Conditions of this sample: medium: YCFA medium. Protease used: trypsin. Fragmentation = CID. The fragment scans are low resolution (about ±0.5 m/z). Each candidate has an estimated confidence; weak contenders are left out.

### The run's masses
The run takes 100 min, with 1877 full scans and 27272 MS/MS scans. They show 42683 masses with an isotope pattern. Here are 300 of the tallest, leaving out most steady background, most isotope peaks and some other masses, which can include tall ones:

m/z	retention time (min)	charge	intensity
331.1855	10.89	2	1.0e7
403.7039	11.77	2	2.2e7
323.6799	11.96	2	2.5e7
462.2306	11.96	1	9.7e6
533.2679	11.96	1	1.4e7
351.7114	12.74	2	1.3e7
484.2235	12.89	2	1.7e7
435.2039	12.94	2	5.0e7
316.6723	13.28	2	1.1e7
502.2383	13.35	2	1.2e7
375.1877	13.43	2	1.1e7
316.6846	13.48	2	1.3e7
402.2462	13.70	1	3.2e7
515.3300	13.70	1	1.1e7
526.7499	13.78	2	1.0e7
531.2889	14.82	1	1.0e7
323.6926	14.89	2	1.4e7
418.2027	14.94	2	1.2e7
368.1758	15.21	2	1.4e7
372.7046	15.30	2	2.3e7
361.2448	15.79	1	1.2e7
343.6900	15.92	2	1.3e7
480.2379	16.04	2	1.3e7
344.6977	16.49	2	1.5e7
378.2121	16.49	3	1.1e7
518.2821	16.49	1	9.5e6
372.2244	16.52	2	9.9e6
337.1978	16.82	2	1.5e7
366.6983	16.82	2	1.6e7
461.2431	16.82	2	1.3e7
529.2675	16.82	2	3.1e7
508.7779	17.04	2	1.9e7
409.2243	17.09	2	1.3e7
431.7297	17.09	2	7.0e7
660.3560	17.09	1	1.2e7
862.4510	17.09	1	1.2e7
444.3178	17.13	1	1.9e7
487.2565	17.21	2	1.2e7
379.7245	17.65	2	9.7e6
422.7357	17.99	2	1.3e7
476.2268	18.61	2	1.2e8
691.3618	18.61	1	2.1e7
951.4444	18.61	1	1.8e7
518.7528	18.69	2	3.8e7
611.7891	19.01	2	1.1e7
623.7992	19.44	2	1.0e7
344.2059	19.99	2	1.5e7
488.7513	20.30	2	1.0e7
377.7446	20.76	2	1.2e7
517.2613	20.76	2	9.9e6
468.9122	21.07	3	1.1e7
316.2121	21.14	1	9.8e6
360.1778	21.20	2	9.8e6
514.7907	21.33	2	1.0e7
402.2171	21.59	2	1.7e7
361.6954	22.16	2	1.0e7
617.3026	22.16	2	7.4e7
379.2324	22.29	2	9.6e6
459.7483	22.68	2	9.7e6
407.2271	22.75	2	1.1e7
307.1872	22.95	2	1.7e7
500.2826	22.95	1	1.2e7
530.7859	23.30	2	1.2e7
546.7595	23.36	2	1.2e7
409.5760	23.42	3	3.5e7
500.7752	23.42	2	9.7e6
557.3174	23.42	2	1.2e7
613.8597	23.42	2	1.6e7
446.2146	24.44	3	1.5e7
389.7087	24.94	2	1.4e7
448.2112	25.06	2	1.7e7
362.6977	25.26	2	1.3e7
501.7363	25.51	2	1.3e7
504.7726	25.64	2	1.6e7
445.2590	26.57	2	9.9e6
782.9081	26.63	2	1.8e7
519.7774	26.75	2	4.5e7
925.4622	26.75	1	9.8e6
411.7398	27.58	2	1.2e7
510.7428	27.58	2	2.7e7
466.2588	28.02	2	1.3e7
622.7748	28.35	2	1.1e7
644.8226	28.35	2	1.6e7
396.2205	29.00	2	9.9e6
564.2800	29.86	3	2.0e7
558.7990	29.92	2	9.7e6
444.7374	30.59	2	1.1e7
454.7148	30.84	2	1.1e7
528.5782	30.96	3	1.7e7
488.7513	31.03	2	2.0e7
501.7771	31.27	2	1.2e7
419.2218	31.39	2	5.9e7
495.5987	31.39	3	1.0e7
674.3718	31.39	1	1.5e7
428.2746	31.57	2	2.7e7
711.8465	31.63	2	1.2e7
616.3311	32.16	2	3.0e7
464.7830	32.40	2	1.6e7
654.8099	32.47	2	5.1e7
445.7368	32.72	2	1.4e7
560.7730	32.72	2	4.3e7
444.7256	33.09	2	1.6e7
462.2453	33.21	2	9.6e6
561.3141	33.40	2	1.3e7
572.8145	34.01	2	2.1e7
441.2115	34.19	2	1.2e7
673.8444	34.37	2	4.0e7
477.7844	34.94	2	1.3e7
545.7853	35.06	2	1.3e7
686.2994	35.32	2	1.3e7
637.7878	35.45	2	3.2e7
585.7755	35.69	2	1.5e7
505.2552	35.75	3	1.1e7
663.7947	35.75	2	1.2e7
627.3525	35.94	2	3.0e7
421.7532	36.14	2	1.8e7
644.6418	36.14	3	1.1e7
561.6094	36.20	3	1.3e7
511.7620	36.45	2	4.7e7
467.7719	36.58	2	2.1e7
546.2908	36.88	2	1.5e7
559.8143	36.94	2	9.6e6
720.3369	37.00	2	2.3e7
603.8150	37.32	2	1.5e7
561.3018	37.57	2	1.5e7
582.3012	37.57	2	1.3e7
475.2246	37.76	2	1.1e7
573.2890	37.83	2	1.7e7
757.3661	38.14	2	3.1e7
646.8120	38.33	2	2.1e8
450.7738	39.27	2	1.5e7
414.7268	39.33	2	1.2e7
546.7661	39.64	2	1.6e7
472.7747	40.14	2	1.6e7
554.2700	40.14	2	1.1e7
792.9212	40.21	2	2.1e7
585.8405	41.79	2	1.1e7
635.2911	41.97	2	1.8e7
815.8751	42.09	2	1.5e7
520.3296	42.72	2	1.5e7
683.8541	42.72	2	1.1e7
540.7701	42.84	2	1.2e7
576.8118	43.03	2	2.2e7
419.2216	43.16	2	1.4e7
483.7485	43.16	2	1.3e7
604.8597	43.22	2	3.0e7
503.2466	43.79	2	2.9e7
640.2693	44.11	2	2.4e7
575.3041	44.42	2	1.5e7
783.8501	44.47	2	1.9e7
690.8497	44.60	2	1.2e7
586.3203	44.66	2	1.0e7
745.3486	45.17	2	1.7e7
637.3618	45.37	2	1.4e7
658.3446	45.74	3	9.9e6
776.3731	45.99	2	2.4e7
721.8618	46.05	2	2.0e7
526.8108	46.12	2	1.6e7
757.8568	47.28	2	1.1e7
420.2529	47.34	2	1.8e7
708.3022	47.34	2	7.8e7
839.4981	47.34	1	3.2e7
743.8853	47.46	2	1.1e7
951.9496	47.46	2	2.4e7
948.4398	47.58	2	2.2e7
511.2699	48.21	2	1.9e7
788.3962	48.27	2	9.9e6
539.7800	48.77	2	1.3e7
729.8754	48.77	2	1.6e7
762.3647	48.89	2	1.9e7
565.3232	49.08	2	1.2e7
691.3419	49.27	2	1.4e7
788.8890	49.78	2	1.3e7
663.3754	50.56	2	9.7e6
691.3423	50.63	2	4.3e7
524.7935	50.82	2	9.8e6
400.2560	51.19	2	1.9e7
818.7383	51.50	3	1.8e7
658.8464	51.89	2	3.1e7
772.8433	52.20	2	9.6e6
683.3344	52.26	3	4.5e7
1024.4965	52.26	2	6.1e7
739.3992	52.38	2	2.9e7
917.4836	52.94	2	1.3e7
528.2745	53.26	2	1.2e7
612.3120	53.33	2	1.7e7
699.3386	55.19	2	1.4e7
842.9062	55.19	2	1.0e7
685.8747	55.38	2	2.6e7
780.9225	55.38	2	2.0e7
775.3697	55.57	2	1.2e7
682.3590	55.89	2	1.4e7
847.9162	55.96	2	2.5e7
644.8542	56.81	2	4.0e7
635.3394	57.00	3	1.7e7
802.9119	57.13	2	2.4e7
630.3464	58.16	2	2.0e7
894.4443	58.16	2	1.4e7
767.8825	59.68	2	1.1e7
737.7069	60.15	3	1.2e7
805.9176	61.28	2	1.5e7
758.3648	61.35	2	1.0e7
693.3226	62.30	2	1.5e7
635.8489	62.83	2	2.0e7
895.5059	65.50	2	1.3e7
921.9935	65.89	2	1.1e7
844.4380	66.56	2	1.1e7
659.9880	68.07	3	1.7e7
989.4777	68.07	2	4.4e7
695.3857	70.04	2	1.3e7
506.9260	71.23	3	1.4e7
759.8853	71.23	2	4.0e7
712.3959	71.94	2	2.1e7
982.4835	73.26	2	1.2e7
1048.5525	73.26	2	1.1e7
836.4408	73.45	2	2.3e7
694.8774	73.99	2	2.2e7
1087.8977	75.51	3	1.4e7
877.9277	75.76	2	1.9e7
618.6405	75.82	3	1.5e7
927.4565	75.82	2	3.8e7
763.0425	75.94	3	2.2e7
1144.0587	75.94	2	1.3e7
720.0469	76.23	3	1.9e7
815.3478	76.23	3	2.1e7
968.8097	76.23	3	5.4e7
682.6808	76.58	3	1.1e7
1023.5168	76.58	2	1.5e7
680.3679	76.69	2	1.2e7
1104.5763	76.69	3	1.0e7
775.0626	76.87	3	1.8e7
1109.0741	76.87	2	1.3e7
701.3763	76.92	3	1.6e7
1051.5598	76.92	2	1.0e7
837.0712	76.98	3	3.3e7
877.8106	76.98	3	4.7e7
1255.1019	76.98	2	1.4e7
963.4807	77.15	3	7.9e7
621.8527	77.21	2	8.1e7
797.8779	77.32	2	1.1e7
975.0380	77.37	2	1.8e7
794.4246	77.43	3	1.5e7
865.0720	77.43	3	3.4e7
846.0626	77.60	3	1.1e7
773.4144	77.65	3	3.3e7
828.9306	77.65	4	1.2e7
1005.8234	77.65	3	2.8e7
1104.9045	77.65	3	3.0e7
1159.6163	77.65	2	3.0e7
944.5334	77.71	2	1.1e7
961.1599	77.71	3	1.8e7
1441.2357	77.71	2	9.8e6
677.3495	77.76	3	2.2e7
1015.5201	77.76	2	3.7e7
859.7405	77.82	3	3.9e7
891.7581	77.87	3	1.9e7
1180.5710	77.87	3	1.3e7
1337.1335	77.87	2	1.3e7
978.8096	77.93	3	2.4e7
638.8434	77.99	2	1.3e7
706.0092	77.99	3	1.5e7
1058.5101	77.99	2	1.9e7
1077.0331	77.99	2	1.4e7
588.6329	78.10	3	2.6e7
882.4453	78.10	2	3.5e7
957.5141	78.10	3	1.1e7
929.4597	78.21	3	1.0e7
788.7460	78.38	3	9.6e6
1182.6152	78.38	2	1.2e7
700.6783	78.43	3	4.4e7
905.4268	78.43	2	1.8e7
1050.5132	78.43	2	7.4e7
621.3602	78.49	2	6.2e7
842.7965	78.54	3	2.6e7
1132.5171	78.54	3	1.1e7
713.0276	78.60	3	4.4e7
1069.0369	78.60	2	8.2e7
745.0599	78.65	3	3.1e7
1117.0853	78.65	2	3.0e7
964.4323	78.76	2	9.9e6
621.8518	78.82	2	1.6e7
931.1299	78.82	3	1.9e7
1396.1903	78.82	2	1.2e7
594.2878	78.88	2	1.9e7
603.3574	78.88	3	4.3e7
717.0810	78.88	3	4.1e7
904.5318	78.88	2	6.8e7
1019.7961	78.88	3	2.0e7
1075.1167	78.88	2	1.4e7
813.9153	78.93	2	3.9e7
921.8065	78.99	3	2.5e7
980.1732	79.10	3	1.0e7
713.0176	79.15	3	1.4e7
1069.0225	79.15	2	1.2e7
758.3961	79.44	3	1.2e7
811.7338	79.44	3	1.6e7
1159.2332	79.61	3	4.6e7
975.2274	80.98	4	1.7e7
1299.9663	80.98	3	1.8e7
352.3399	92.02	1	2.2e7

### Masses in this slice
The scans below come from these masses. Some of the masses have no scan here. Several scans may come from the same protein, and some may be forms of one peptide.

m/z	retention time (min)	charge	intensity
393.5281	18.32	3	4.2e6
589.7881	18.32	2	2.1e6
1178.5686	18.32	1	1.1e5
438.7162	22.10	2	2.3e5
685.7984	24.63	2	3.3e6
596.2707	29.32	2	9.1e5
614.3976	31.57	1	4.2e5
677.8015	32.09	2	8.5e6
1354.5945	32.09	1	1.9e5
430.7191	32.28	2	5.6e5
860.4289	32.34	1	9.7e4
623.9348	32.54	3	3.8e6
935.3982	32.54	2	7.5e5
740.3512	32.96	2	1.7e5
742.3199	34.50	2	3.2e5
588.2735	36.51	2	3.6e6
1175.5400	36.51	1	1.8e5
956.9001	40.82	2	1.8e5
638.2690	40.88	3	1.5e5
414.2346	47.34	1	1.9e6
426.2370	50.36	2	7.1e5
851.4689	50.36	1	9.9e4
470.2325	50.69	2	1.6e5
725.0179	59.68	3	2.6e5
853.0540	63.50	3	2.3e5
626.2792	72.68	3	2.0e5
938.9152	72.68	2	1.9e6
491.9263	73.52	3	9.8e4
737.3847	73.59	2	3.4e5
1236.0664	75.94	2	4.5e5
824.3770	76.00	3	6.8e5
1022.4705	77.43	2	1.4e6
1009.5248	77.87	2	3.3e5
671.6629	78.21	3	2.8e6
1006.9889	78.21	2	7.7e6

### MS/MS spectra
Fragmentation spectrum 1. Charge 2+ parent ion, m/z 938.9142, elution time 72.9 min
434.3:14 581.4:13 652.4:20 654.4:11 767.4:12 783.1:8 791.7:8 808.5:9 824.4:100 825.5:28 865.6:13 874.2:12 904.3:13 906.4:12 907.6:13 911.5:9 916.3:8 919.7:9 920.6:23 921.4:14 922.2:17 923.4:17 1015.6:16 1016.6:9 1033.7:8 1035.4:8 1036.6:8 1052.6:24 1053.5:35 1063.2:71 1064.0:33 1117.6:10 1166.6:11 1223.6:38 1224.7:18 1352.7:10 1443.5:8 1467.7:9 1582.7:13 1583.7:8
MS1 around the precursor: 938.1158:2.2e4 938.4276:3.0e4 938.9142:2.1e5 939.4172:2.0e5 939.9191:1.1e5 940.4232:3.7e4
Proposed sequence: FFDDEGNDIGDAFSVTK
Certainty: near certain
Alternative assignments: none
Source protein: GDSL-like Lipase/Acylhydrolase (SAMN02745229_01651, A0A1M5YQJ5, Butyrivibrio fibrisolvens)
Peak labels: [(434.3, "y4"), (581.4, "y5"), (652.4, "y6"), (654.4, "b5"), (767.4, "y7"), (783.1, "y15-H2O++"), (824.4, "y8"), (865.6, "y16++"), (923.4, "b8-NH3"), (1035.4, "b9-H2O"), (1052.6, "y10"), (1053.5, "b9"), (1166.6, "y11"), (1223.6, "y12"), (1224.7, "y12 isotope"), (1352.7, "y13"), (1443.5, "b13"), (1467.7, "y14"), (1582.7, "y15"), (1583.7, "y15 isotope")]

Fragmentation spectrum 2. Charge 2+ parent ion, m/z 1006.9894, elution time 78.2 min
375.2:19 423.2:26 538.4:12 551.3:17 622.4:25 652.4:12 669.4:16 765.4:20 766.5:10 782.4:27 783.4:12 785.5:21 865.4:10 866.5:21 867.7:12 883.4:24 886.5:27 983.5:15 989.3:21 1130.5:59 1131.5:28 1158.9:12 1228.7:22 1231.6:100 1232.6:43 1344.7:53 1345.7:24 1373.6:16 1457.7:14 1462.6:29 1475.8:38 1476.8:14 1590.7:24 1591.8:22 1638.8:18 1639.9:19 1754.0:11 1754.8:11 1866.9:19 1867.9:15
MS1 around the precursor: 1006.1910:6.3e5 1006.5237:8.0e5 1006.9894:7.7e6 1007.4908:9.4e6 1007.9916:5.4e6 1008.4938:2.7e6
Proposed sequence: NFLYMLTEDTYAQYLK
Certainty: near certain
Alternative assignments: none
Source protein: ABC-type glycerol-3-phosphate transport system, substrate-binding protein (SAMN02745229_03482, A0A1M6DAI9, Butyrivibrio fibrisolvens)
Peak labels: [(375.2, "b3"), (423.2, "y3"), (538.4, "b4"), (551.3, "y4"), (622.4, "y5"), (652.4, "b5-NH3"), (669.4, "b5"), (765.4, "b6-NH3"), (766.5, "b6-NH3 isotope"), (782.4, "b6"), (783.4, "b6 isotope"), (785.5, "y6"), (865.4, "b7-H2O"), (866.5, "b7-NH3"), (867.7, "b7-NH3 isotope"), (883.4, "b7"), (886.5, "y7"), (983.5, "y8-H2O"), (1130.5, "y9"), (1131.5, "y9 isotope"), (1228.7, "b10"), (1231.6, "y10"), (1232.6, "y10 isotope"), (1344.7, "y11"), (1345.7, "y11 isotope"), (1373.6, "b11-H2O"), (1457.7, "y12-H2O"), (1462.6, "b12"), (1475.8, "y12"), (1476.8, "y12 isotope"), (1590.7, "b13"), (1591.8, "b13 isotope"), (1638.8, "y13"), (1639.9, "y13 isotope"), (1866.9, "b15"), (1867.9, "b15 isotope")]

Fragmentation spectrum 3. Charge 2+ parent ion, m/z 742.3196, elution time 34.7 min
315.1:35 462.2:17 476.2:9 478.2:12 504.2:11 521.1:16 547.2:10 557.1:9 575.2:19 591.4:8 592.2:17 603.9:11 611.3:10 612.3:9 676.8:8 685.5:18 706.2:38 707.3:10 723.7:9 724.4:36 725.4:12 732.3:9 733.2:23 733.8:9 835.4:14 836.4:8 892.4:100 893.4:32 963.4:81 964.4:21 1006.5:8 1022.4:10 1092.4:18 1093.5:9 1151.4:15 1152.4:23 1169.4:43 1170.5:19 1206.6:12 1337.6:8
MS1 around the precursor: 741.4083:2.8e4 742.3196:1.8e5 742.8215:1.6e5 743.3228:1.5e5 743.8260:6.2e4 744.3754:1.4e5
Proposed sequence: GGYNEAGEDEFPAK
Certainty: near certain
Alternative assignments: none
Source protein: ABC-type glycerol-3-phosphate transport system, substrate-binding protein (SAMN02745229_03482, A0A1M6DAI9, Butyrivibrio fibrisolvens)
Peak labels: [(315.1, "y3"), (462.2, "y4"), (504.2, "b5-NH3"), (521.1, "b5"), (547.2, "y10++"), (575.2, "b6-NH3"), (591.4, "y5"), (592.2, "b6"), (603.9, "y11++"), (685.5, "y12++"), (706.2, "y6"), (707.3, "y6 isotope"), (733.2, "p-H2O++"), (835.4, "y7"), (836.4, "y7 isotope"), (892.4, "y8"), (893.4, "y8 isotope"), (963.4, "y9"), (964.4, "y9 isotope"), (1022.4, "b10"), (1092.4, "y10"), (1093.5, "y10 isotope"), (1151.4, "b11-H2O"), (1152.4, "b11-NH3"), (1169.4, "b11"), (1170.5, "b11 isotope"), (1206.6, "y11"), (1337.6, "b13")]

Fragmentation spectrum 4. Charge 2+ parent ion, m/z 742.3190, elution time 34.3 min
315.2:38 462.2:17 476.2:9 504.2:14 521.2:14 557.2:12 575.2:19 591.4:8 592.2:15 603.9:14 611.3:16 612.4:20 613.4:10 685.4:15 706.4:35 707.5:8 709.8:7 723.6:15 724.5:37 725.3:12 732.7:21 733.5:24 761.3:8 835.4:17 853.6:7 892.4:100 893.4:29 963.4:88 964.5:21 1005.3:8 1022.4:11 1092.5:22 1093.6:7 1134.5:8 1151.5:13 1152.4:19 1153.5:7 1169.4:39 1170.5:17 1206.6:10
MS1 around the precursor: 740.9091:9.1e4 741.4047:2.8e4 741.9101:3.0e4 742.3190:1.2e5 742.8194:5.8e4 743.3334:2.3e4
Same precursor as scan 3 and at about the same time. Shared peaks include scan 3's y6, y7, y8, y9, y10, y11, y11++ and y12++.
Proposed sequence: GGYNEAGEDEFPAK
Certainty: near certain
Alternative assignments: none
Source protein: ABC-type glycerol-3-phosphate transport system, substrate-binding protein (SAMN02745229_03482, A0A1M6DAI9, Butyrivibrio fibrisolvens)
Peak labels: [(315.2, "y3"), (462.2, "y4"), (504.2, "b5-NH3"), (521.2, "b5"), (575.2, "b6-NH3"), (591.4, "y5"), (592.2, "b6"), (603.9, "y11++"), (685.4, "y12++"), (706.4, "y6"), (707.5, "y6 isotope"), (733.5, "p-H2O++"), (761.3, "b8-NH3"), (835.4, "y7"), (892.4, "y8"), (963.4, "y9"), (964.5, "y9 isotope"), (1005.3, "b10-NH3"), (1022.4, "b10"), (1092.5, "y10"), (1093.6, "y10 isotope"), (1151.5, "b11-H2O"), (1152.4, "b11-NH3"), (1153.5, "b11-NH3 isotope"), (1169.4, "b11"), (1170.5, "b11 isotope"), (1206.6, "y11")]

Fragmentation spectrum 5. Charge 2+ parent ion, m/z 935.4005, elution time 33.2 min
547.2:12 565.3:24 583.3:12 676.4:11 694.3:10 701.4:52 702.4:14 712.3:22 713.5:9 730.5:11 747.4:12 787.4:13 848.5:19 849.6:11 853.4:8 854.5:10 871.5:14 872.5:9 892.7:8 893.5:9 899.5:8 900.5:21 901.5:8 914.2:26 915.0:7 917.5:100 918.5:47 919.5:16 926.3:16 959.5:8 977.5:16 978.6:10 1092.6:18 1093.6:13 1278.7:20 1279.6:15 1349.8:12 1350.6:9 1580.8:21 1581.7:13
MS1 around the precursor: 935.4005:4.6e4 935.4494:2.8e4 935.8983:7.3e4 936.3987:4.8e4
Relative to scan 3, the neutral mass is about 386.16 Da heavier. Shifted by that mass: that scan's y3 to 701.4 (y6 here), y4 to 848.5 (y7 here), y5 to 977.5 (y8 here), y6 to 1092.6 (y9 here), y8 to 1278.7 (y11 here).
Proposed sequence: GGYNEAGEDEFPAKDDR
Certainty: very likely
Alternative assignments: none
Source protein: ABC-type glycerol-3-phosphate transport system, substrate-binding protein (SAMN02745229_03482, A0A1M6DAI9, Butyrivibrio fibrisolvens)
Peak labels: [(701.4, "y6"), (702.4, "y6 isotope"), (848.5, "y7"), (849.6, "y7 isotope"), (893.5, "b9"), (977.5, "y8"), (978.6, "y8 isotope"), (1092.6, "y9"), (1093.6, "y9 isotope"), (1278.7, "y11"), (1279.6, "y11 isotope"), (1349.8, "y12"), (1350.6, "y12 isotope"), (1580.8, "b15"), (1581.7, "b15 isotope")]

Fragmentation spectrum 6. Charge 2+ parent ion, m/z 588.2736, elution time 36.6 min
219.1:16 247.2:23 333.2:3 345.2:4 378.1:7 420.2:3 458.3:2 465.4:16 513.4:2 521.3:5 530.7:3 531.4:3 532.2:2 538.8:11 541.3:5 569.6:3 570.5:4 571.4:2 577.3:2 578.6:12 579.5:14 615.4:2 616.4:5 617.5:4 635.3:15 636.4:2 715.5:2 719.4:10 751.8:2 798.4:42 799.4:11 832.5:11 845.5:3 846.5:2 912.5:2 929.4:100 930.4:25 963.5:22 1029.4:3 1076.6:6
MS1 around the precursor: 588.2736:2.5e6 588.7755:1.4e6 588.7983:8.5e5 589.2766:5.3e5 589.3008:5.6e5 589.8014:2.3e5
Proposed sequence: VFMYNTTGDK
Certainty: near certain
Alternative assignments: none
Source protein: ABC-type glycerol-3-phosphate transport system, substrate-binding protein (SAMN02745229_03482, A0A1M6DAI9, Butyrivibrio fibrisolvens)
Peak labels: [(219.1, "a2"), (247.2, "b2"), (378.1, "b3"), (420.2, "y4"), (465.4, "y8++"), (513.4, "a4"), (521.3, "y5"), (538.8, "y9++"), (541.3, "b4"), (579.5, "p-H2O++"), (635.3, "y6"), (636.4, "y6 isotope"), (798.4, "y7"), (799.4, "y7 isotope"), (912.5, "y8-NH3"), (929.4, "y8"), (930.4, "y8 isotope"), (1029.4, "b9"), (1076.6, "y9")]

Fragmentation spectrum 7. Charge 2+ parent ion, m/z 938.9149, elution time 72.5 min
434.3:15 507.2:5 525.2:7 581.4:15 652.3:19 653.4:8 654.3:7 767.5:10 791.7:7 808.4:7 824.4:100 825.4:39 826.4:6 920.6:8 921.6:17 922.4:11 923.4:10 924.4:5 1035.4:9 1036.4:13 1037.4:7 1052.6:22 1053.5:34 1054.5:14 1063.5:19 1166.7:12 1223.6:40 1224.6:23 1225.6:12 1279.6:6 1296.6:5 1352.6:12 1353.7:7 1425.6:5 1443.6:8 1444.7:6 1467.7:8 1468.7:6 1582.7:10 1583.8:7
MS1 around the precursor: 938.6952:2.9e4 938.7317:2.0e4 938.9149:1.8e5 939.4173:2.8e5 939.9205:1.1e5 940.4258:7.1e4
Same precursor as scan 1 and at about the same time. Recurring here: that scan's y7, y8, y10, y11, y12, y13, y14 and y15.
Proposed sequence: FFDDEGNDIGDAFSVTK
Certainty: near certain
Alternative assignments: none
Source protein: GDSL-like Lipase/Acylhydrolase (SAMN02745229_01651, A0A1M5YQJ5, Butyrivibrio fibrisolvens)
Peak labels: [(434.3, "y4"), (507.2, "b4-H2O"), (525.2, "b4"), (581.4, "y5"), (652.3, "y6"), (653.4, "y6 isotope"), (654.3, "b5"), (767.5, "y7"), (808.4, "b7-NH3"), (824.4, "y8"), (1035.4, "b9-H2O"), (1036.4, "b9-NH3"), (1037.4, "b9-NH3 isotope"), (1052.6, "y10"), (1053.5, "b9"), (1054.5, "b9 isotope"), (1166.7, "y11"), (1223.6, "y12"), (1224.6, "y12 isotope"), (1279.6, "b12-NH3"), (1296.6, "b12"), (1352.6, "y13"), (1353.7, "y13 isotope"), (1425.6, "b13-H2O"), (1443.6, "b13"), (1444.7, "b13 isotope"), (1467.7, "y14"), (1468.7, "y14 isotope"), (1582.7, "y15"), (1583.8, "y15 isotope")]

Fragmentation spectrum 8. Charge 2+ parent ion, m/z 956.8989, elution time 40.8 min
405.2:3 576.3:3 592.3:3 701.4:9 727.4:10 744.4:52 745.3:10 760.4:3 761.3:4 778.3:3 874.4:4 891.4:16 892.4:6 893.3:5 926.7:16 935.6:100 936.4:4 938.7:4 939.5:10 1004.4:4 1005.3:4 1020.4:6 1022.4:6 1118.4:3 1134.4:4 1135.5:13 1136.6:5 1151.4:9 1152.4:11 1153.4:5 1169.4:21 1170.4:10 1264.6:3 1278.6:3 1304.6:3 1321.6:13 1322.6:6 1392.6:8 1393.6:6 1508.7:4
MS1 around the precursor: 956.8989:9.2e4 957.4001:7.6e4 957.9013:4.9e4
Against scan 5, the neutral mass is about 43.00 Da heavier. The peaks in common include scan 5's b9. Shifted by that mass: that scan's y6 to 744.4, y7 to 891.4, y8 to 1020.4, y9 to 1135.5, y11 to 1321.6.
Proposed sequence: GGYNEAGEDEFPAK[+43.0058]DDR
Certainty: very likely
Alternative assignments: none
Source protein: ABC-type glycerol-3-phosphate transport system, substrate-binding protein (SAMN02745229_03482, A0A1M6DAI9, Butyrivibrio fibrisolvens)
Peak labels: [(405.2, "y3"), (576.3, "y4"), (592.3, "b6"), (727.4, "y6-NH3"), (744.4, "y6"), (745.3, "y6 isotope"), (760.4, "b8-H2O"), (778.3, "b8"), (874.4, "y7-NH3"), (891.4, "y7"), (892.4, "y7 isotope"), (893.3, "b9"), (1004.4, "b10-H2O"), (1020.4, "y8"), (1022.4, "b10"), (1118.4, "y9-NH3"), (1135.5, "y9"), (1136.6, "y9 isotope"), (1151.4, "b11-H2O"), (1152.4, "b11-NH3"), (1153.4, "b11-NH3 isotope"), (1169.4, "b11"), (1170.4, "b11 isotope"), (1264.6, "y10"), (1304.6, "y11-NH3"), (1321.6, "y11"), (1322.6, "y11 isotope"), (1392.6, "y12"), (1393.6, "y12 isotope"), (1508.7, "b14")]

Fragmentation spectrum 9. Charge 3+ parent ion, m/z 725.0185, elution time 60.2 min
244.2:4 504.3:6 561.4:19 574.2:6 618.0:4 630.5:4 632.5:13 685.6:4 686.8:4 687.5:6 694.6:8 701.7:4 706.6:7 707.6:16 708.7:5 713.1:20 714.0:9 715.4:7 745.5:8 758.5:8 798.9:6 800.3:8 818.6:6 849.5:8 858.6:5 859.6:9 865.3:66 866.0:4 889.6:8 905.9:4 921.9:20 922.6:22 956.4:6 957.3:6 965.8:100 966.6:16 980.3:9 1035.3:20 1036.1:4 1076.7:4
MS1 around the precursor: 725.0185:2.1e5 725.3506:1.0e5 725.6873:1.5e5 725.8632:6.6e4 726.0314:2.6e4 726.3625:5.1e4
Proposed sequence: NESNPEDEHSLYGAIVTGIK
Certainty: very likely
Alternative assignments: none
Source protein: GDSL-like Lipase/Acylhydrolase (SAMN02745229_01651, A0A1M5YQJ5, Butyrivibrio fibrisolvens)
Peak labels: [(244.2, "b2"), (561.4, "y11++ or b10-H2O++"), (630.5, "y6"), (694.6, "y13++"), (758.5, "y8"), (865.3, "y16++"), (921.9, "y17++"), (956.4, "y18-H2O++"), (965.8, "y18++"), (1035.3, "b9-NH3"), (1036.1, "b9-NH3 isotope")]

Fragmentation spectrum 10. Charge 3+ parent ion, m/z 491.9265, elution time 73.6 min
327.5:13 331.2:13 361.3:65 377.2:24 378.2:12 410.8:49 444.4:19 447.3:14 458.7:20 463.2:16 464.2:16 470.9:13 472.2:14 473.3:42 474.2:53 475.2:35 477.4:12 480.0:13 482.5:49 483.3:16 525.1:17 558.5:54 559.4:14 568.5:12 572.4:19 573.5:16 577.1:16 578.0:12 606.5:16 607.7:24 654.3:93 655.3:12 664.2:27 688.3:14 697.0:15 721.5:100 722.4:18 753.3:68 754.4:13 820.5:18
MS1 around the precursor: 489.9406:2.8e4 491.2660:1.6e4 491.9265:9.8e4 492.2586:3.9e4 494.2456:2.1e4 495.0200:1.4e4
Proposed sequence: FDYVEVYNLAIK
Certainty: near certain
Alternative assignments: none
Source protein: GDSL-like Lipase/Acylhydrolase (SAMN02745229_01651, A0A1M5YQJ5, Butyrivibrio fibrisolvens)
Peak labels: [(331.2, "y3"), (361.3, "y6++"), (377.2, "b6++"), (410.8, "y7++"), (444.4, "y4"), (458.7, "b7++"), (525.1, "b4 or y9++"), (558.5, "y5"), (559.4, "y5 isotope"), (572.4, "b9++"), (606.5, "y10++"), (607.7, "b10++"), (654.3, "b5"), (655.3, "b5 isotope"), (664.2, "b11++ or y11++"), (721.5, "y6"), (722.4, "y6 isotope"), (753.3, "b6"), (754.4, "b6 isotope"), (820.5, "y7")]

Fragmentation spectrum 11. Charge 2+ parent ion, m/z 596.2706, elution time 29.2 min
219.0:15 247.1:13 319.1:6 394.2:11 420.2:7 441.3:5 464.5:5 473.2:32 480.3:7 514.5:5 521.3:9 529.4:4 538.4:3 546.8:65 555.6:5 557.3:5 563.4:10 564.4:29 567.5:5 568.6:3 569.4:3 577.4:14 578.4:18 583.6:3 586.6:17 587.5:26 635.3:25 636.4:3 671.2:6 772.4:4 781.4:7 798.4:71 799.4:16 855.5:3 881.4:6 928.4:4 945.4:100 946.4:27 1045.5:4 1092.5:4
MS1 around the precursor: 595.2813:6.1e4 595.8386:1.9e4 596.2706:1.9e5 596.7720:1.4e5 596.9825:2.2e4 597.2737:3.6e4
Compared with scan 6, the neutral mass is about 15.99 Da heavier. The peaks in common include that scan's b2, y4, y5, y6 and y7. Shifted by that mass, divided by the ion's charge: scan 6's b3 to 394.2, b4 to 557.3, b9 to 1045.5, y8 to 945.4, y8++ to 473.2.
Proposed sequence: VFM[+15.9949]YNTTGDK
Certainty: near certain
Alternative assignments: none
Source protein: ABC-type glycerol-3-phosphate transport system, substrate-binding protein (SAMN02745229_03482, A0A1M6DAI9, Butyrivibrio fibrisolvens)
Peak labels: [(219.0, "a2"), (247.1, "b2"), (319.1, "y3"), (394.2, "b3"), (420.2, "y4"), (473.2, "y8++"), (521.3, "y5"), (529.4, "a4"), (546.8, "y9++"), (557.3, "b4"), (587.5, "p-H2O++"), (635.3, "y6"), (636.4, "y6 isotope"), (671.2, "b5"), (772.4, "b6"), (781.4, "y7-NH3"), (798.4, "y7"), (799.4, "y7 isotope"), (855.5, "b7-H2O"), (928.4, "y8-NH3"), (945.4, "y8"), (946.4, "y8 isotope"), (1045.5, "b9"), (1092.5, "y9")]

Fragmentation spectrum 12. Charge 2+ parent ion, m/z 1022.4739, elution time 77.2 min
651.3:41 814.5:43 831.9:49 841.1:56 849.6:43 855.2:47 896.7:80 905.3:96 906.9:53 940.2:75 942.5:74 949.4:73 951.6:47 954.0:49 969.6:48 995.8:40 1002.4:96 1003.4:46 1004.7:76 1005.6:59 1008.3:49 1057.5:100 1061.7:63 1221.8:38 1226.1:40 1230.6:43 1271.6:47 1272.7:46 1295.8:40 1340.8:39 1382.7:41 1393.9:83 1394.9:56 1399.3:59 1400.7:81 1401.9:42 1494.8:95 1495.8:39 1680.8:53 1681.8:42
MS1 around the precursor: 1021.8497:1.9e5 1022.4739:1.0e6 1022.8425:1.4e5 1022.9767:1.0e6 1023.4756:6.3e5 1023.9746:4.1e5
Proposed sequence: TVGSWIETLDKYTGEESE
Certainty: near certain
Alternative assignments: none
Source protein: ABC-type glycerol-3-phosphate transport system, substrate-binding protein (SAMN02745229_03482, A0A1M6DAI9, Butyrivibrio fibrisolvens)
Peak labels: [(651.3, "y6"), (814.5, "y7"), (942.5, "y8"), (1057.5, "y9"), (1230.6, "b11"), (1271.6, "y11"), (1272.7, "y11 isotope"), (1393.9, "b12"), (1394.9, "b12 isotope"), (1400.7, "y12"), (1401.9, "y12 isotope"), (1494.8, "b13"), (1495.8, "b13 isotope"), (1680.8, "b15"), (1681.8, "b15 isotope")]

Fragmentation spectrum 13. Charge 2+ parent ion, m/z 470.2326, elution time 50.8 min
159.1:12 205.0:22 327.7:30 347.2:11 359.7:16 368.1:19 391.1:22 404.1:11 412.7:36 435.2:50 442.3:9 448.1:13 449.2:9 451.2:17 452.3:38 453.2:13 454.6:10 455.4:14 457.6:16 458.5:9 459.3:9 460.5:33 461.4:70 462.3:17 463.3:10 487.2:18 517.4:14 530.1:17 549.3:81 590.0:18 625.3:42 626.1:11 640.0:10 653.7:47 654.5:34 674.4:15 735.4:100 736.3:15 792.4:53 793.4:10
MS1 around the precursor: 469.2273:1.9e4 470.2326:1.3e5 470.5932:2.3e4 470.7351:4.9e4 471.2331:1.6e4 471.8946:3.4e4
Proposed sequence: FGWSDSLK
Certainty: near certain
Alternative assignments: none
Source protein: Kef-type K+ transport system, membrane component KefB (SAMN02745229_01971, A0A1M5Z3D5, Butyrivibrio fibrisolvens)
Peak labels: [(159.1, "W immonium"), (205.0, "b2"), (347.2, "y3"), (368.1, "y6++"), (391.1, "b3"), (461.4, "p-H2O++"), (549.3, "y5"), (735.4, "y6"), (736.3, "y6 isotope"), (792.4, "y7")]

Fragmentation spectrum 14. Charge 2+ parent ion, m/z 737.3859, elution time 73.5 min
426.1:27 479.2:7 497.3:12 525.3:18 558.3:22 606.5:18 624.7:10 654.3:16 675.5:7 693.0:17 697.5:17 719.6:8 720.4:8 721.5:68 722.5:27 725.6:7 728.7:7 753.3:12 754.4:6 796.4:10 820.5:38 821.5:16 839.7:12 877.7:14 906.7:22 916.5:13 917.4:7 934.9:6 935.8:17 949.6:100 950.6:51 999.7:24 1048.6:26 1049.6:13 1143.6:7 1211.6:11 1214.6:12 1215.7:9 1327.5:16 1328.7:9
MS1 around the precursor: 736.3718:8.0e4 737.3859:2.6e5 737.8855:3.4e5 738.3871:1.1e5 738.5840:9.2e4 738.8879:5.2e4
Same neutral mass as scan 10, in a different charge state and at about the same time. Recurring here: scan 10's b5, b6, y5, y6, y7 and y10++.
Proposed sequence: FDYVEVYNLAIK
Certainty: near certain
Alternative assignments: none
Source protein: GDSL-like Lipase/Acylhydrolase (SAMN02745229_01651, A0A1M5YQJ5, Butyrivibrio fibrisolvens)
Peak labels: [(426.1, "b3"), (497.3, "a4"), (525.3, "b4"), (558.3, "y5"), (606.5, "y10++"), (654.3, "b5"), (721.5, "y6"), (722.5, "y6 isotope"), (728.7, "p-H2O++"), (753.3, "b6"), (754.4, "b6 isotope"), (820.5, "y7"), (821.5, "y7 isotope"), (916.5, "b7"), (917.4, "b7 isotope"), (949.6, "y8"), (950.6, "y8 isotope"), (1048.6, "y9"), (1049.6, "y9 isotope"), (1143.6, "b9"), (1211.6, "y10"), (1214.6, "b10"), (1215.7, "b10 isotope"), (1327.5, "b11"), (1328.7, "b11 isotope")]

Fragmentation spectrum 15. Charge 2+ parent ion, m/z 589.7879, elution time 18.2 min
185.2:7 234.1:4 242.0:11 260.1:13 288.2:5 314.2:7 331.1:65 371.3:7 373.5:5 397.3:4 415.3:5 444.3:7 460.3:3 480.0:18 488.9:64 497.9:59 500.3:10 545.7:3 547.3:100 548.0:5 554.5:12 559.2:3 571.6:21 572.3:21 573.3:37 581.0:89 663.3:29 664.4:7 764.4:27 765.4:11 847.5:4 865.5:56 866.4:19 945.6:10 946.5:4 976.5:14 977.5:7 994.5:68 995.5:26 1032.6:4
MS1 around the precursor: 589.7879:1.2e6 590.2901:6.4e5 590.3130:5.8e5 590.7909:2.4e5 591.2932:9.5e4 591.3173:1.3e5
Proposed sequence: AIETTYEHSK
Certainty: near certain
Alternative assignments: none
Source protein: ABC-type glycerol-3-phosphate transport system, substrate-binding protein (SAMN02745229_03482, A0A1M6DAI9, Butyrivibrio fibrisolvens)
Peak labels: [(185.2, "b2"), (234.1, "y2"), (314.2, "b3"), (371.3, "y3"), (397.3, "b4-H2O"), (415.3, "b4"), (488.9, "y8-H2O++"), (497.9, "y8++"), (500.3, "y4"), (554.5, "y9++"), (581.0, "p-H2O++"), (663.3, "y5"), (664.4, "y5 isotope"), (764.4, "y6"), (765.4, "y6 isotope"), (847.5, "y7-H2O"), (865.5, "y7"), (866.4, "y7 isotope"), (945.6, "b8"), (946.5, "b8 isotope"), (976.5, "y8-H2O"), (994.5, "y8"), (995.5, "y8 isotope"), (1032.6, "b9")]

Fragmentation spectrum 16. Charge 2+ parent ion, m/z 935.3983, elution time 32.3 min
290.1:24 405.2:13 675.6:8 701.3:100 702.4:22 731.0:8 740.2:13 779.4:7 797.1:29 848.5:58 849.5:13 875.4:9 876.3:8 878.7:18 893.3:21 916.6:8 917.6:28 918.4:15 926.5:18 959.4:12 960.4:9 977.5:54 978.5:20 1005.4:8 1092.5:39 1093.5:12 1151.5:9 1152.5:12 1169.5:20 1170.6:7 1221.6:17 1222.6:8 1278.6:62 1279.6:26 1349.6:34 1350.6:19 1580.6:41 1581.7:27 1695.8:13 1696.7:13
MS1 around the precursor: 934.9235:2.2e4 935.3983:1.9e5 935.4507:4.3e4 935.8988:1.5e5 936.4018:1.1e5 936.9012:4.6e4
Same precursor as scan 5. Shared peaks include that scan's b9, b15, y6, y7, y8, y9, y11 and y12.
Proposed sequence: GGYNEAGEDEFPAKDDR
Certainty: near certain
Alternative assignments: none
Source protein: ABC-type glycerol-3-phosphate transport system, substrate-binding protein (SAMN02745229_03482, A0A1M6DAI9, Butyrivibrio fibrisolvens)
Peak labels: [(290.1, "y2"), (405.2, "y3"), (675.6, "y12++"), (701.3, "y6"), (702.4, "y6 isotope"), (731.0, "y13-H2O++"), (740.2, "y13++"), (797.1, "y14++"), (848.5, "y7"), (849.5, "y7 isotope"), (875.4, "b9-H2O"), (878.7, "y15++"), (893.3, "b9"), (926.5, "p-H2O++"), (959.4, "y8-H2O"), (977.5, "y8"), (978.5, "y8 isotope"), (1005.4, "b10-NH3"), (1092.5, "y9"), (1093.5, "y9 isotope"), (1151.5, "b11-H2O"), (1152.5, "b11-NH3"), (1169.5, "b11"), (1170.6, "b11 isotope"), (1221.6, "y10"), (1222.6, "y10 isotope"), (1278.6, "y11"), (1279.6, "y11 isotope"), (1349.6, "y12"), (1350.6, "y12 isotope"), (1580.6, "b15"), (1581.7, "b15 isotope"), (1695.8, "b16"), (1696.7, "b16 isotope")]

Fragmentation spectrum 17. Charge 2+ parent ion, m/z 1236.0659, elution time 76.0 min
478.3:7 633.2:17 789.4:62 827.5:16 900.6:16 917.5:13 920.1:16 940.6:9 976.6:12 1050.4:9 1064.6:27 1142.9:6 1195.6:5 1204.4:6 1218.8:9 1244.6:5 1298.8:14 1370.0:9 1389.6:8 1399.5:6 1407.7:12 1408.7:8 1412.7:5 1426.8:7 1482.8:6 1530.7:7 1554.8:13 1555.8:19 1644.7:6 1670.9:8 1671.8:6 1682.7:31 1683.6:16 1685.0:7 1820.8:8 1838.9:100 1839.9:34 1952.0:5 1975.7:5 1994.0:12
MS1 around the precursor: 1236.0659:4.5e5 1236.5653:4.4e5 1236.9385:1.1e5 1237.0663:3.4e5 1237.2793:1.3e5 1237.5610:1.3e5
Proposed sequence: DAFDALPADEQAYFQPTIDSEK
Certainty: near certain
Alternative assignments: none
Source protein: ABC-type glycerol-3-phosphate transport system, substrate-binding protein (SAMN02745229_03482, A0A1M6DAI9, Butyrivibrio fibrisolvens)
Peak labels: [(478.3, "y4"), (633.2, "b6"), (789.4, "y7"), (900.6, "y8-NH3"), (917.5, "y8"), (920.1, "y16++"), (976.6, "y17++"), (1064.6, "y9"), (1244.6, "b12"), (1298.8, "y11"), (1389.6, "b13-H2O"), (1407.7, "b13"), (1426.8, "y12"), (1554.8, "b14"), (1555.8, "y13"), (1670.9, "y14"), (1671.8, "y14 isotope"), (1682.7, "b15"), (1683.6, "b15 isotope"), (1820.8, "y16-H2O"), (1838.9, "y16"), (1839.9, "y16 isotope"), (1952.0, "y17"), (1994.0, "b18")]

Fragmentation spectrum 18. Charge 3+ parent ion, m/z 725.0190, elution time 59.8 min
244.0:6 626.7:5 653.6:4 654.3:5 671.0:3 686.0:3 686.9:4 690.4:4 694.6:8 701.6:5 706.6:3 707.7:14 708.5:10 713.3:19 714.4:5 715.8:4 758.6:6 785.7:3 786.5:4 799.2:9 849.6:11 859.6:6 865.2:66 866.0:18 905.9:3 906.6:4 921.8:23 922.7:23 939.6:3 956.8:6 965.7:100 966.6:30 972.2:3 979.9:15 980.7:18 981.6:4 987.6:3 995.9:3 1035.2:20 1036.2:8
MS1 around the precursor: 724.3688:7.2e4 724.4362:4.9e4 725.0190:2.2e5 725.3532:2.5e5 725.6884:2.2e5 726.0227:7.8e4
The same precursor as scan 9 and at about the same time. Recurring here: that scan's y8, y13++, y16++ and y18++.
Proposed sequence: NESNPEDEHSLYGAIVTGIK
Certainty: very likely
Alternative assignments: none
Source protein: GDSL-like Lipase/Acylhydrolase (SAMN02745229_01651, A0A1M5YQJ5, Butyrivibrio fibrisolvens)
Peak labels: [(654.3, "b6-NH3"), (694.6, "y13++"), (701.6, "y7"), (758.6, "y8"), (786.5, "b7"), (865.2, "y16++"), (921.8, "y9"), (965.7, "y18++")]

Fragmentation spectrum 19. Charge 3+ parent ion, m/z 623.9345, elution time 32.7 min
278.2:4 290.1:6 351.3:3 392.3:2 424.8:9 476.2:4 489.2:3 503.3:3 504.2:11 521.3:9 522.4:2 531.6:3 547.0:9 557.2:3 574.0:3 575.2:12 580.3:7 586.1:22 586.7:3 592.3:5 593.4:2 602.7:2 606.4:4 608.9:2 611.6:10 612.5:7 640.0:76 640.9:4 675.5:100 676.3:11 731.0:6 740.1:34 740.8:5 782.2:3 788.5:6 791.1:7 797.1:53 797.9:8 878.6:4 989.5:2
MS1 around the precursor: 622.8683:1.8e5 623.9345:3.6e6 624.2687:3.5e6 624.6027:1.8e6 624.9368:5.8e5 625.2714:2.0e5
The same neutral mass as scan 16, at another charge and at about the same time. Shared peaks include scan 16's y2, y12++, y13++, y14++ and y15++.
Proposed sequence: GGYNEAGEDEFPAKDDR
Certainty: near certain
Alternative assignments: none
Source protein: ABC-type glycerol-3-phosphate transport system, substrate-binding protein (SAMN02745229_03482, A0A1M6DAI9, Butyrivibrio fibrisolvens)
Peak labels: [(278.2, "b3"), (290.1, "y2"), (351.3, "y6++"), (392.3, "b4"), (424.8, "y7++"), (489.2, "y8++"), (504.2, "b5-NH3"), (521.3, "b5"), (522.4, "b5 isotope"), (547.0, "y9++"), (575.2, "b6-NH3"), (586.1, "y15+++"), (592.3, "b6"), (611.6, "y10++"), (640.0, "y11++"), (675.5, "y12++"), (740.1, "y13++"), (791.1, "b15++"), (797.1, "y14++"), (878.6, "y15++")]

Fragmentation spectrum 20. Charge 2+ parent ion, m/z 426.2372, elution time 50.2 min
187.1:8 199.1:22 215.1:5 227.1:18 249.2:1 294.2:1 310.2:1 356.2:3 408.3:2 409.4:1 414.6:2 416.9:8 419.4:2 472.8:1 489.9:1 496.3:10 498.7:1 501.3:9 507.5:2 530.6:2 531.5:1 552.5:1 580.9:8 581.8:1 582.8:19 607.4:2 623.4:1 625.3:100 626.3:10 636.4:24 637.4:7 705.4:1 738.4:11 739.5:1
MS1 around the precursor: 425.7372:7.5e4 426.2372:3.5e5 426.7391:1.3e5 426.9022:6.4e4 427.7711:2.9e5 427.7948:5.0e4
Proposed sequence: LLEMAFK
Certainty: very likely
Alternative assignments: none
Source protein: O-antigen ligase (SAMN02745229_02027, A0A1M5Z7Q9, Butyrivibrio fibrisolvens)
Peak labels: [(199.1, "a2"), (227.1, "b2"), (294.2, "y2"), (356.2, "b3"), (496.3, "y4"), (607.4, "y5-H2O"), (625.3, "y5"), (626.3, "y5 isotope"), (738.4, "y6"), (739.5, "y6 isotope")]

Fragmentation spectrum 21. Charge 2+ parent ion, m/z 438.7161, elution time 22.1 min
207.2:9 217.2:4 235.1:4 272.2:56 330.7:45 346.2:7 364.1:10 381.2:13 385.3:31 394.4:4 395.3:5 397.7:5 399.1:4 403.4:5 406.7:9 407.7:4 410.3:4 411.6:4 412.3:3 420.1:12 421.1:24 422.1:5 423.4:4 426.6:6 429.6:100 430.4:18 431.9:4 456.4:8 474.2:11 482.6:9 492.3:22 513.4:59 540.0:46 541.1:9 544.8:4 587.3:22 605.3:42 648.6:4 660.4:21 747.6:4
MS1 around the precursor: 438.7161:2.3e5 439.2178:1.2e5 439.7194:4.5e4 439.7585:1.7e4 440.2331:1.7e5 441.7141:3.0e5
Proposed sequence: DTM[+15.9949]GAIPR
Certainty: near certain
Alternative assignments: none
Source protein: GDSL-like Lipase/Acylhydrolase (SAMN02745229_01651, A0A1M5YQJ5, Butyrivibrio fibrisolvens)
Peak labels: [(217.2, "b2"), (272.2, "y2"), (330.7, "y6++"), (346.2, "b3-H2O"), (364.1, "b3"), (381.2, "y7++"), (385.3, "y3"), (421.1, "b4"), (422.1, "b4 isotope"), (429.6, "p-H2O++"), (456.4, "y4"), (474.2, "b5-H2O"), (492.3, "b5"), (513.4, "y5"), (587.3, "b6-H2O"), (605.3, "b6"), (660.4, "y6")]

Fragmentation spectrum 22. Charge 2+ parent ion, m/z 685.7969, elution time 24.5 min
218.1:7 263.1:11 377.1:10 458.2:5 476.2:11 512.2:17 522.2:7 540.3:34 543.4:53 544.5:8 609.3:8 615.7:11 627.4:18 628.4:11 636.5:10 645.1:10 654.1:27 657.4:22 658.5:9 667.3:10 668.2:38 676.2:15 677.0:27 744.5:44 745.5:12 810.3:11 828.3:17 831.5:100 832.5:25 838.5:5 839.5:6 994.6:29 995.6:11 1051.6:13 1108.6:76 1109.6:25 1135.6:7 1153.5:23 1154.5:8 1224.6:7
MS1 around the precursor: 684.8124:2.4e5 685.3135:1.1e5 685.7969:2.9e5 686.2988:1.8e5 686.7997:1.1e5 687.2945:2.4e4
Proposed sequence: DM[+15.9949]GGYSSNPEVAK
Certainty: near certain
Alternative assignments: none
Source protein: ABC-type glycerol-3-phosphate transport system, substrate-binding protein (SAMN02745229_03482, A0A1M6DAI9, Butyrivibrio fibrisolvens)
Peak labels: [(218.1, "y2"), (263.1, "b2"), (377.1, "b4"), (512.2, "a5"), (522.2, "b5-H2O"), (540.3, "b5"), (543.4, "y5"), (544.5, "y5 isotope"), (609.3, "b6-H2O"), (627.4, "b6"), (657.4, "y6"), (658.5, "y6 isotope"), (677.0, "p-H2O++"), (744.5, "y7"), (745.5, "y7 isotope"), (810.3, "b8-H2O"), (828.3, "b8"), (831.5, "y8"), (832.5, "y8 isotope"), (994.6, "y9"), (995.6, "y9 isotope"), (1051.6, "y10"), (1108.6, "y11"), (1109.6, "y11 isotope"), (1135.6, "b11-H2O"), (1153.5, "b11"), (1154.5, "b11 isotope"), (1224.6, "b12")]

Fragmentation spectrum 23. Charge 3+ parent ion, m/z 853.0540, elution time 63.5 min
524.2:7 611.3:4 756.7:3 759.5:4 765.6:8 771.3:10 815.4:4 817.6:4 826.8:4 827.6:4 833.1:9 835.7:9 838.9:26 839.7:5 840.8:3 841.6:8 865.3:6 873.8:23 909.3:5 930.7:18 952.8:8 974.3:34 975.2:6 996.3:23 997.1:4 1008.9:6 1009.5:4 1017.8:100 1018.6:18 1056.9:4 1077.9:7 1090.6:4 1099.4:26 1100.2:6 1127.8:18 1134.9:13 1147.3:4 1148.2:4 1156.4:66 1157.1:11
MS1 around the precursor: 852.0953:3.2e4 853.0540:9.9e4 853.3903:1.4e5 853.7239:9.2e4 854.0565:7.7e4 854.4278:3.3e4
Proposed sequence: DMGGYSSNPEVAK[+43.0058]AIETTYEHSK
Certainty: long shot
Alternative assignments: none
Source protein: ABC-type glycerol-3-phosphate transport system, substrate-binding protein (SAMN02745229_03482, A0A1M6DAI9, Butyrivibrio fibrisolvens), if the peptide is right
Peak labels: [(524.2, "b5"), (611.3, "b6"), (771.3, "y21+++"), (865.3, "y7"), (873.8, "y15++"), (909.3, "b9"), (930.7, "y16++"), (974.3, "y17++"), (1017.8, "y18++"), (1099.4, "y19++"), (1127.8, "y20++"), (1156.4, "y21++")]

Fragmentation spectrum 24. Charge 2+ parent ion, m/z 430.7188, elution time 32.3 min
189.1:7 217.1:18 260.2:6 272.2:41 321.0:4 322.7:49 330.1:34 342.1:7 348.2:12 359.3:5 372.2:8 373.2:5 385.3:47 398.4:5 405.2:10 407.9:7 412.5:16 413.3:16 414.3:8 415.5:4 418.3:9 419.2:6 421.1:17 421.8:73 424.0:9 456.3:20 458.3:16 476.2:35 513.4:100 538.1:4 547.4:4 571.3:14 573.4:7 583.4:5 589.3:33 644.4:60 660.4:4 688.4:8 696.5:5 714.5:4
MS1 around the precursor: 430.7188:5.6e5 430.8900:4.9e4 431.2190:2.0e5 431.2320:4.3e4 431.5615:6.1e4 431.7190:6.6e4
Compared with scan 21, this peptide measures about 15.99 Da lighter. Recurring here: that scan's b2, y2, y3, y4 and y5. Moved by the same mass: that scan's b3 to 348.2, b4 to 405.2, b5 to 476.2, b6 to 589.3, y6 to 644.4.
Proposed sequence: DTMGAIPR
Certainty: near certain
Alternative assignments: none
Source protein: GDSL-like Lipase/Acylhydrolase (SAMN02745229_01651, A0A1M5YQJ5, Butyrivibrio fibrisolvens)
Peak labels: [(189.1, "a2"), (217.1, "b2"), (272.2, "y2"), (322.7, "y6++"), (330.1, "b3-H2O"), (348.2, "b3"), (385.3, "y3"), (405.2, "b4"), (421.8, "p-H2O++"), (456.3, "y4"), (458.3, "b5-H2O"), (476.2, "b5"), (513.4, "y5"), (571.3, "b6-H2O"), (589.3, "b6"), (644.4, "y6")]

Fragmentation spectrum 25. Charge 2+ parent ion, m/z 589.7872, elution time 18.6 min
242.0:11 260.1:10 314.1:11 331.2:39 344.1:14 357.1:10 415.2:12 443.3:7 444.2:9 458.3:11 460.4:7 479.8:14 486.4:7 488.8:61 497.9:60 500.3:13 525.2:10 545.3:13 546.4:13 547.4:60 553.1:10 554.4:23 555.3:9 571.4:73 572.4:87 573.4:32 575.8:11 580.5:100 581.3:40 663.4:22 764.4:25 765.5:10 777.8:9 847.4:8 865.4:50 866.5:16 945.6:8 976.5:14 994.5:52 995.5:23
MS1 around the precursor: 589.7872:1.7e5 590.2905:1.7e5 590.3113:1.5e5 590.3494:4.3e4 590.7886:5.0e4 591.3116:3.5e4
The same precursor as scan 15 and at about the same time. The peaks in common include scan 15's b8, y4, y5, y6, y7, y8, y8++ and y9++.
Proposed sequence: AIETTYEHSK
Certainty: near certain
Alternative assignments: none
Source protein: ABC-type glycerol-3-phosphate transport system, substrate-binding protein (SAMN02745229_03482, A0A1M6DAI9, Butyrivibrio fibrisolvens)
Peak labels: [(314.1, "b3"), (415.2, "b4"), (497.9, "y8++"), (500.3, "y4"), (545.3, "y9-H2O++"), (554.4, "y9++"), (580.5, "p-H2O++"), (663.4, "y5"), (764.4, "y6"), (765.5, "y6 isotope"), (847.4, "y7-H2O"), (865.4, "y7"), (866.5, "y7 isotope"), (945.6, "b8"), (976.5, "y8-H2O"), (994.5, "y8"), (995.5, "y8 isotope")]

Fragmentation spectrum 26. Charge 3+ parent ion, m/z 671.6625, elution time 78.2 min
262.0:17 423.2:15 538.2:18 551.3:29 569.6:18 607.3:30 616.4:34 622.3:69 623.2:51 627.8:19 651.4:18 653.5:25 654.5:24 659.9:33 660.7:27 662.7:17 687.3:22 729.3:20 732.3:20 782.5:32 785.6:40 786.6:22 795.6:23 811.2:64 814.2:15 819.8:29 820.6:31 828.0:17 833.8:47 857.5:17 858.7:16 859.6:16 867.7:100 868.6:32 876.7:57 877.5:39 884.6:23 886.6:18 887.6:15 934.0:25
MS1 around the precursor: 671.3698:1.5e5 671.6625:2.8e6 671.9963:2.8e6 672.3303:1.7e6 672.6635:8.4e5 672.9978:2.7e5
Same neutral mass as scan 2, at another charge and at about the same time. Shared peaks include that scan's b4, b6, y3, y4, y5, y6 and y7.
Proposed sequence: NFLYMLTEDTYAQYLK
Certainty: near certain
Alternative assignments: none
Source protein: ABC-type glycerol-3-phosphate transport system, substrate-binding protein (SAMN02745229_03482, A0A1M6DAI9, Butyrivibrio fibrisolvens)
Peak labels: [(262.0, "b2"), (423.2, "y3"), (538.2, "b4"), (551.3, "y4"), (616.4, "y10++"), (622.3, "y5"), (651.4, "b5-H2O"), (732.3, "b12++"), (782.5, "b6"), (785.6, "y6"), (786.6, "y6 isotope"), (819.8, "y13++"), (876.7, "y14++"), (886.6, "y7"), (934.0, "b15++")]

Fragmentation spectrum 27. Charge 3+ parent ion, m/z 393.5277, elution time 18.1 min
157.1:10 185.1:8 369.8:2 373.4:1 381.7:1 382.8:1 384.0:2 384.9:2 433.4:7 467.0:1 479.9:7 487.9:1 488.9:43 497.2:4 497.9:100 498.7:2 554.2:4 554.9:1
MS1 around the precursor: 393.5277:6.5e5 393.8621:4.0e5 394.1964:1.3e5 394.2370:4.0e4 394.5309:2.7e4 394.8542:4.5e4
The same neutral mass as scan 15, in a different charge state and at about the same time. Shared peaks include that scan's b2, y8++ and y9++.
Proposed sequence: AIETTYEHSK
Certainty: very likely
Alternative assignments: none
Source protein: ABC-type glycerol-3-phosphate transport system, substrate-binding protein (SAMN02745229_03482, A0A1M6DAI9, Butyrivibrio fibrisolvens)
Peak labels: [(157.1, "a2"), (185.1, "b2"), (433.4, "y7++"), (488.9, "y8-H2O++"), (497.9, "y8++"), (554.2, "y9++")]

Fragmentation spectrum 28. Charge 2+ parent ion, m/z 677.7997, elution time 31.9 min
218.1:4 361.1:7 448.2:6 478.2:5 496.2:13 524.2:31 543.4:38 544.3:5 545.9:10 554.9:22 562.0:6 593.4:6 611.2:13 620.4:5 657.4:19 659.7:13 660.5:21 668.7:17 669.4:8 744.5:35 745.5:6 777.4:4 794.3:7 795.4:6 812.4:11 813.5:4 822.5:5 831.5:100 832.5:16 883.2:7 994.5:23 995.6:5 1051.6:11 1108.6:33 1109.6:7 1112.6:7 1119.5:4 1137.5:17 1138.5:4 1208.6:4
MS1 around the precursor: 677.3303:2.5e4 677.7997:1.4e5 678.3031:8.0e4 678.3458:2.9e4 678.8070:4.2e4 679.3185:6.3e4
Against scan 22, this peptide measures about 15.99 Da lighter. Recurring here: scan 22's y2, y5, y6, y7, y8, y9, y10 and y11. Shifted by that mass: scan 22's b4 to 361.1, b5 to 524.2, b6 to 611.2, b8 to 812.4, b11 to 1137.5.
Proposed sequence: DMGGYSSNPEVAK
Certainty: near certain
Alternative assignments: none
Source protein: ABC-type glycerol-3-phosphate transport system, substrate-binding protein (SAMN02745229_03482, A0A1M6DAI9, Butyrivibrio fibrisolvens)
Peak labels: [(218.1, "y2"), (361.1, "b4"), (496.2, "a5"), (524.2, "b5"), (543.4, "y5"), (544.3, "y5 isotope"), (545.9, "y11-H2O++"), (554.9, "y11++"), (593.4, "b6-H2O"), (611.2, "b6"), (620.4, "y12++"), (657.4, "y6"), (668.7, "p-H2O++"), (744.5, "y7"), (745.5, "y7 isotope"), (794.3, "b8-H2O"), (812.4, "b8"), (831.5, "y8"), (832.5, "y8 isotope"), (994.5, "y9"), (995.6, "y9 isotope"), (1051.6, "y10"), (1108.6, "y11"), (1109.6, "y11 isotope"), (1119.5, "b11-H2O"), (1137.5, "b11"), (1138.5, "b11 isotope"), (1208.6, "b12")]

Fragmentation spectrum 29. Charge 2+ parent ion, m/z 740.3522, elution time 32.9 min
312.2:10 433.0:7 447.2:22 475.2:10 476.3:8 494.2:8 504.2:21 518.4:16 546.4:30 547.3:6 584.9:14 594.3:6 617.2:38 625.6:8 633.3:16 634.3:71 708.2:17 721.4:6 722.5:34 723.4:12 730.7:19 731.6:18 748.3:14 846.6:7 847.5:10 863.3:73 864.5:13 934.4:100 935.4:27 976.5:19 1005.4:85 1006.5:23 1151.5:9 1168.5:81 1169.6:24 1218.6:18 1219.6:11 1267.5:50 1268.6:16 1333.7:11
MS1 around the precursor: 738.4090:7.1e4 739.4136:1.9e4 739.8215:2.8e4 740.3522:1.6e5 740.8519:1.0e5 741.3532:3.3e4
Proposed sequence: VIVYAADDENQDK
Certainty: near certain
Alternative assignments: none
Source protein: Dolichyl-phosphate-mannose-protein mannosyltransferase (SAMN02745229_01367, A0A1M5XWJ8, Butyrivibrio fibrisolvens)
Peak labels: [(312.2, "b3"), (447.2, "a4"), (475.2, "b4"), (494.2, "y9-H2O++"), (504.2, "y4"), (518.4, "a5"), (546.4, "b5"), (547.3, "b5 isotope"), (584.9, "y10++"), (633.3, "y5"), (634.3, "y11++"), (748.3, "y6"), (847.5, "b8"), (863.3, "y7"), (864.5, "y7 isotope"), (934.4, "y8"), (935.4, "y8 isotope"), (976.5, "b9"), (1005.4, "y9"), (1006.5, "y9 isotope"), (1151.5, "y10-NH3"), (1168.5, "y10"), (1169.6, "y10 isotope"), (1218.6, "b11"), (1219.6, "b11 isotope"), (1267.5, "y11"), (1268.6, "y11 isotope"), (1333.7, "b12")]

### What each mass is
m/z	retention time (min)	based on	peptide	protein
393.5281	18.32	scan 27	AIETTYEHSK	ABC-type glycerol-3-phosphate transport system, substrate-binding protein (A0A1M6DAI9)
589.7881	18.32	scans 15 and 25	AIETTYEHSK	ABC-type glycerol-3-phosphate transport system, substrate-binding protein (A0A1M6DAI9)
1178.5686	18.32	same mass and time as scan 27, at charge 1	AIETTYEHSK	ABC-type glycerol-3-phosphate transport system, substrate-binding protein (A0A1M6DAI9)
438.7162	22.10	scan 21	DTM[+15.9949]GAIPR	GDSL-like Lipase/Acylhydrolase (A0A1M5YQJ5)
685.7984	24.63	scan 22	DM[+15.9949]GGYSSNPEVAK	ABC-type glycerol-3-phosphate transport system, substrate-binding protein (A0A1M6DAI9)
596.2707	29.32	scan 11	VFM[+15.9949]YNTTGDK	ABC-type glycerol-3-phosphate transport system, substrate-binding protein (A0A1M6DAI9)
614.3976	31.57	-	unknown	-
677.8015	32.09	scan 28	DMGGYSSNPEVAK	ABC-type glycerol-3-phosphate transport system, substrate-binding protein (A0A1M6DAI9)
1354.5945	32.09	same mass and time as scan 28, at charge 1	DMGGYSSNPEVAK	ABC-type glycerol-3-phosphate transport system, substrate-binding protein (A0A1M6DAI9)
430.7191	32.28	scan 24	DTMGAIPR	GDSL-like Lipase/Acylhydrolase (A0A1M5YQJ5)
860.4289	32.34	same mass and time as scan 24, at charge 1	DTMGAIPR	GDSL-like Lipase/Acylhydrolase (A0A1M5YQJ5)
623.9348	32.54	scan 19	GGYNEAGEDEFPAKDDR	ABC-type glycerol-3-phosphate transport system, substrate-binding protein (A0A1M6DAI9)
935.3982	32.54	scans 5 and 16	GGYNEAGEDEFPAKDDR	ABC-type glycerol-3-phosphate transport system, substrate-binding protein (A0A1M6DAI9)
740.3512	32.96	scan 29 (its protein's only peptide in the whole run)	VIVYAADDENQDK	Dolichyl-phosphate-mannose-protein mannosyltransferase (A0A1M5XWJ8) (rests on one peptide)
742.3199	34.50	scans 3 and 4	GGYNEAGEDEFPAK	ABC-type glycerol-3-phosphate transport system, substrate-binding protein (A0A1M6DAI9)
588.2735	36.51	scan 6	VFMYNTTGDK	ABC-type glycerol-3-phosphate transport system, substrate-binding protein (A0A1M6DAI9)
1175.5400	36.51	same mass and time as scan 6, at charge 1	VFMYNTTGDK	ABC-type glycerol-3-phosphate transport system, substrate-binding protein (A0A1M6DAI9)
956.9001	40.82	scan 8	GGYNEAGEDEFPAK[+43.0058]DDR	ABC-type glycerol-3-phosphate transport system, substrate-binding protein (A0A1M6DAI9)
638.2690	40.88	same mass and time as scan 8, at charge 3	GGYNEAGEDEFPAK[+43.0058]DDR	ABC-type glycerol-3-phosphate transport system, substrate-binding protein (A0A1M6DAI9)
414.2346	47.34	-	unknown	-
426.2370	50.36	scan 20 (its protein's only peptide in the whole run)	LLEMAFK	O-antigen ligase (A0A1M5Z7Q9) (rests on one peptide)
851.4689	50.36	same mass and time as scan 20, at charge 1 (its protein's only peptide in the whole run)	LLEMAFK	O-antigen ligase (A0A1M5Z7Q9) (rests on one peptide)
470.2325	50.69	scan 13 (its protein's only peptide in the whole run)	FGWSDSLK	Kef-type K+ transport system, membrane component KefB (A0A1M5Z3D5) (rests on one peptide)
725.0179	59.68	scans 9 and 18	NESNPEDEHSLYGAIVTGIK	GDSL-like Lipase/Acylhydrolase (A0A1M5YQJ5)
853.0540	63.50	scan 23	DMGGYSSNPEVAK[+43.0058]AIETTYEHSK (only a guess)	ABC-type glycerol-3-phosphate transport system, substrate-binding protein (A0A1M6DAI9), if the peptide is right
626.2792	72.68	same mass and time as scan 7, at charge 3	FFDDEGNDIGDAFSVTK	GDSL-like Lipase/Acylhydrolase (A0A1M5YQJ5)
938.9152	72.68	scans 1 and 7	FFDDEGNDIGDAFSVTK	GDSL-like Lipase/Acylhydrolase (A0A1M5YQJ5)
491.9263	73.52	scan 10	FDYVEVYNLAIK	GDSL-like Lipase/Acylhydrolase (A0A1M5YQJ5)
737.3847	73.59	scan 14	FDYVEVYNLAIK	GDSL-like Lipase/Acylhydrolase (A0A1M5YQJ5)
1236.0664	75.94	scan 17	DAFDALPADEQAYFQPTIDSEK	ABC-type glycerol-3-phosphate transport system, substrate-binding protein (A0A1M6DAI9)
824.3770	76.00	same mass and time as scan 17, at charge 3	DAFDALPADEQAYFQPTIDSEK	ABC-type glycerol-3-phosphate transport system, substrate-binding protein (A0A1M6DAI9)
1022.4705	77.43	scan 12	TVGSWIETLDKYTGEESE	ABC-type glycerol-3-phosphate transport system, substrate-binding protein (A0A1M6DAI9)
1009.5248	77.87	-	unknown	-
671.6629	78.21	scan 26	NFLYMLTEDTYAQYLK	ABC-type glycerol-3-phosphate transport system, substrate-binding protein (A0A1M6DAI9)
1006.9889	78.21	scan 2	NFLYMLTEDTYAQYLK	ABC-type glycerol-3-phosphate transport system, substrate-binding protein (A0A1M6DAI9)

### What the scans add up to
- Scans 1, 7, 9, 10, 14, 18, 21 and 24: 4 peptides of GDSL-like Lipase/Acylhydrolase (SAMN02745229_01651, A0A1M5YQJ5, Butyrivibrio fibrisolvens). These scans cover residues 142-161, 232-251 and 272-288 of its 377 residues.
- Scans 2, 3, 4, 5, 6, 8, 11, 12, 15, 16, 17, 19, 22, 25, 26, 27 and 28: 8 peptides of ABC-type glycerol-3-phosphate transport system, substrate-binding protein (SAMN02745229_03482, A0A1M6DAI9, Butyrivibrio fibrisolvens). These scans cover residues 199-208, 236-273, 396-435 and 460-477 of its 477 residues. Scan 23 may belong here too.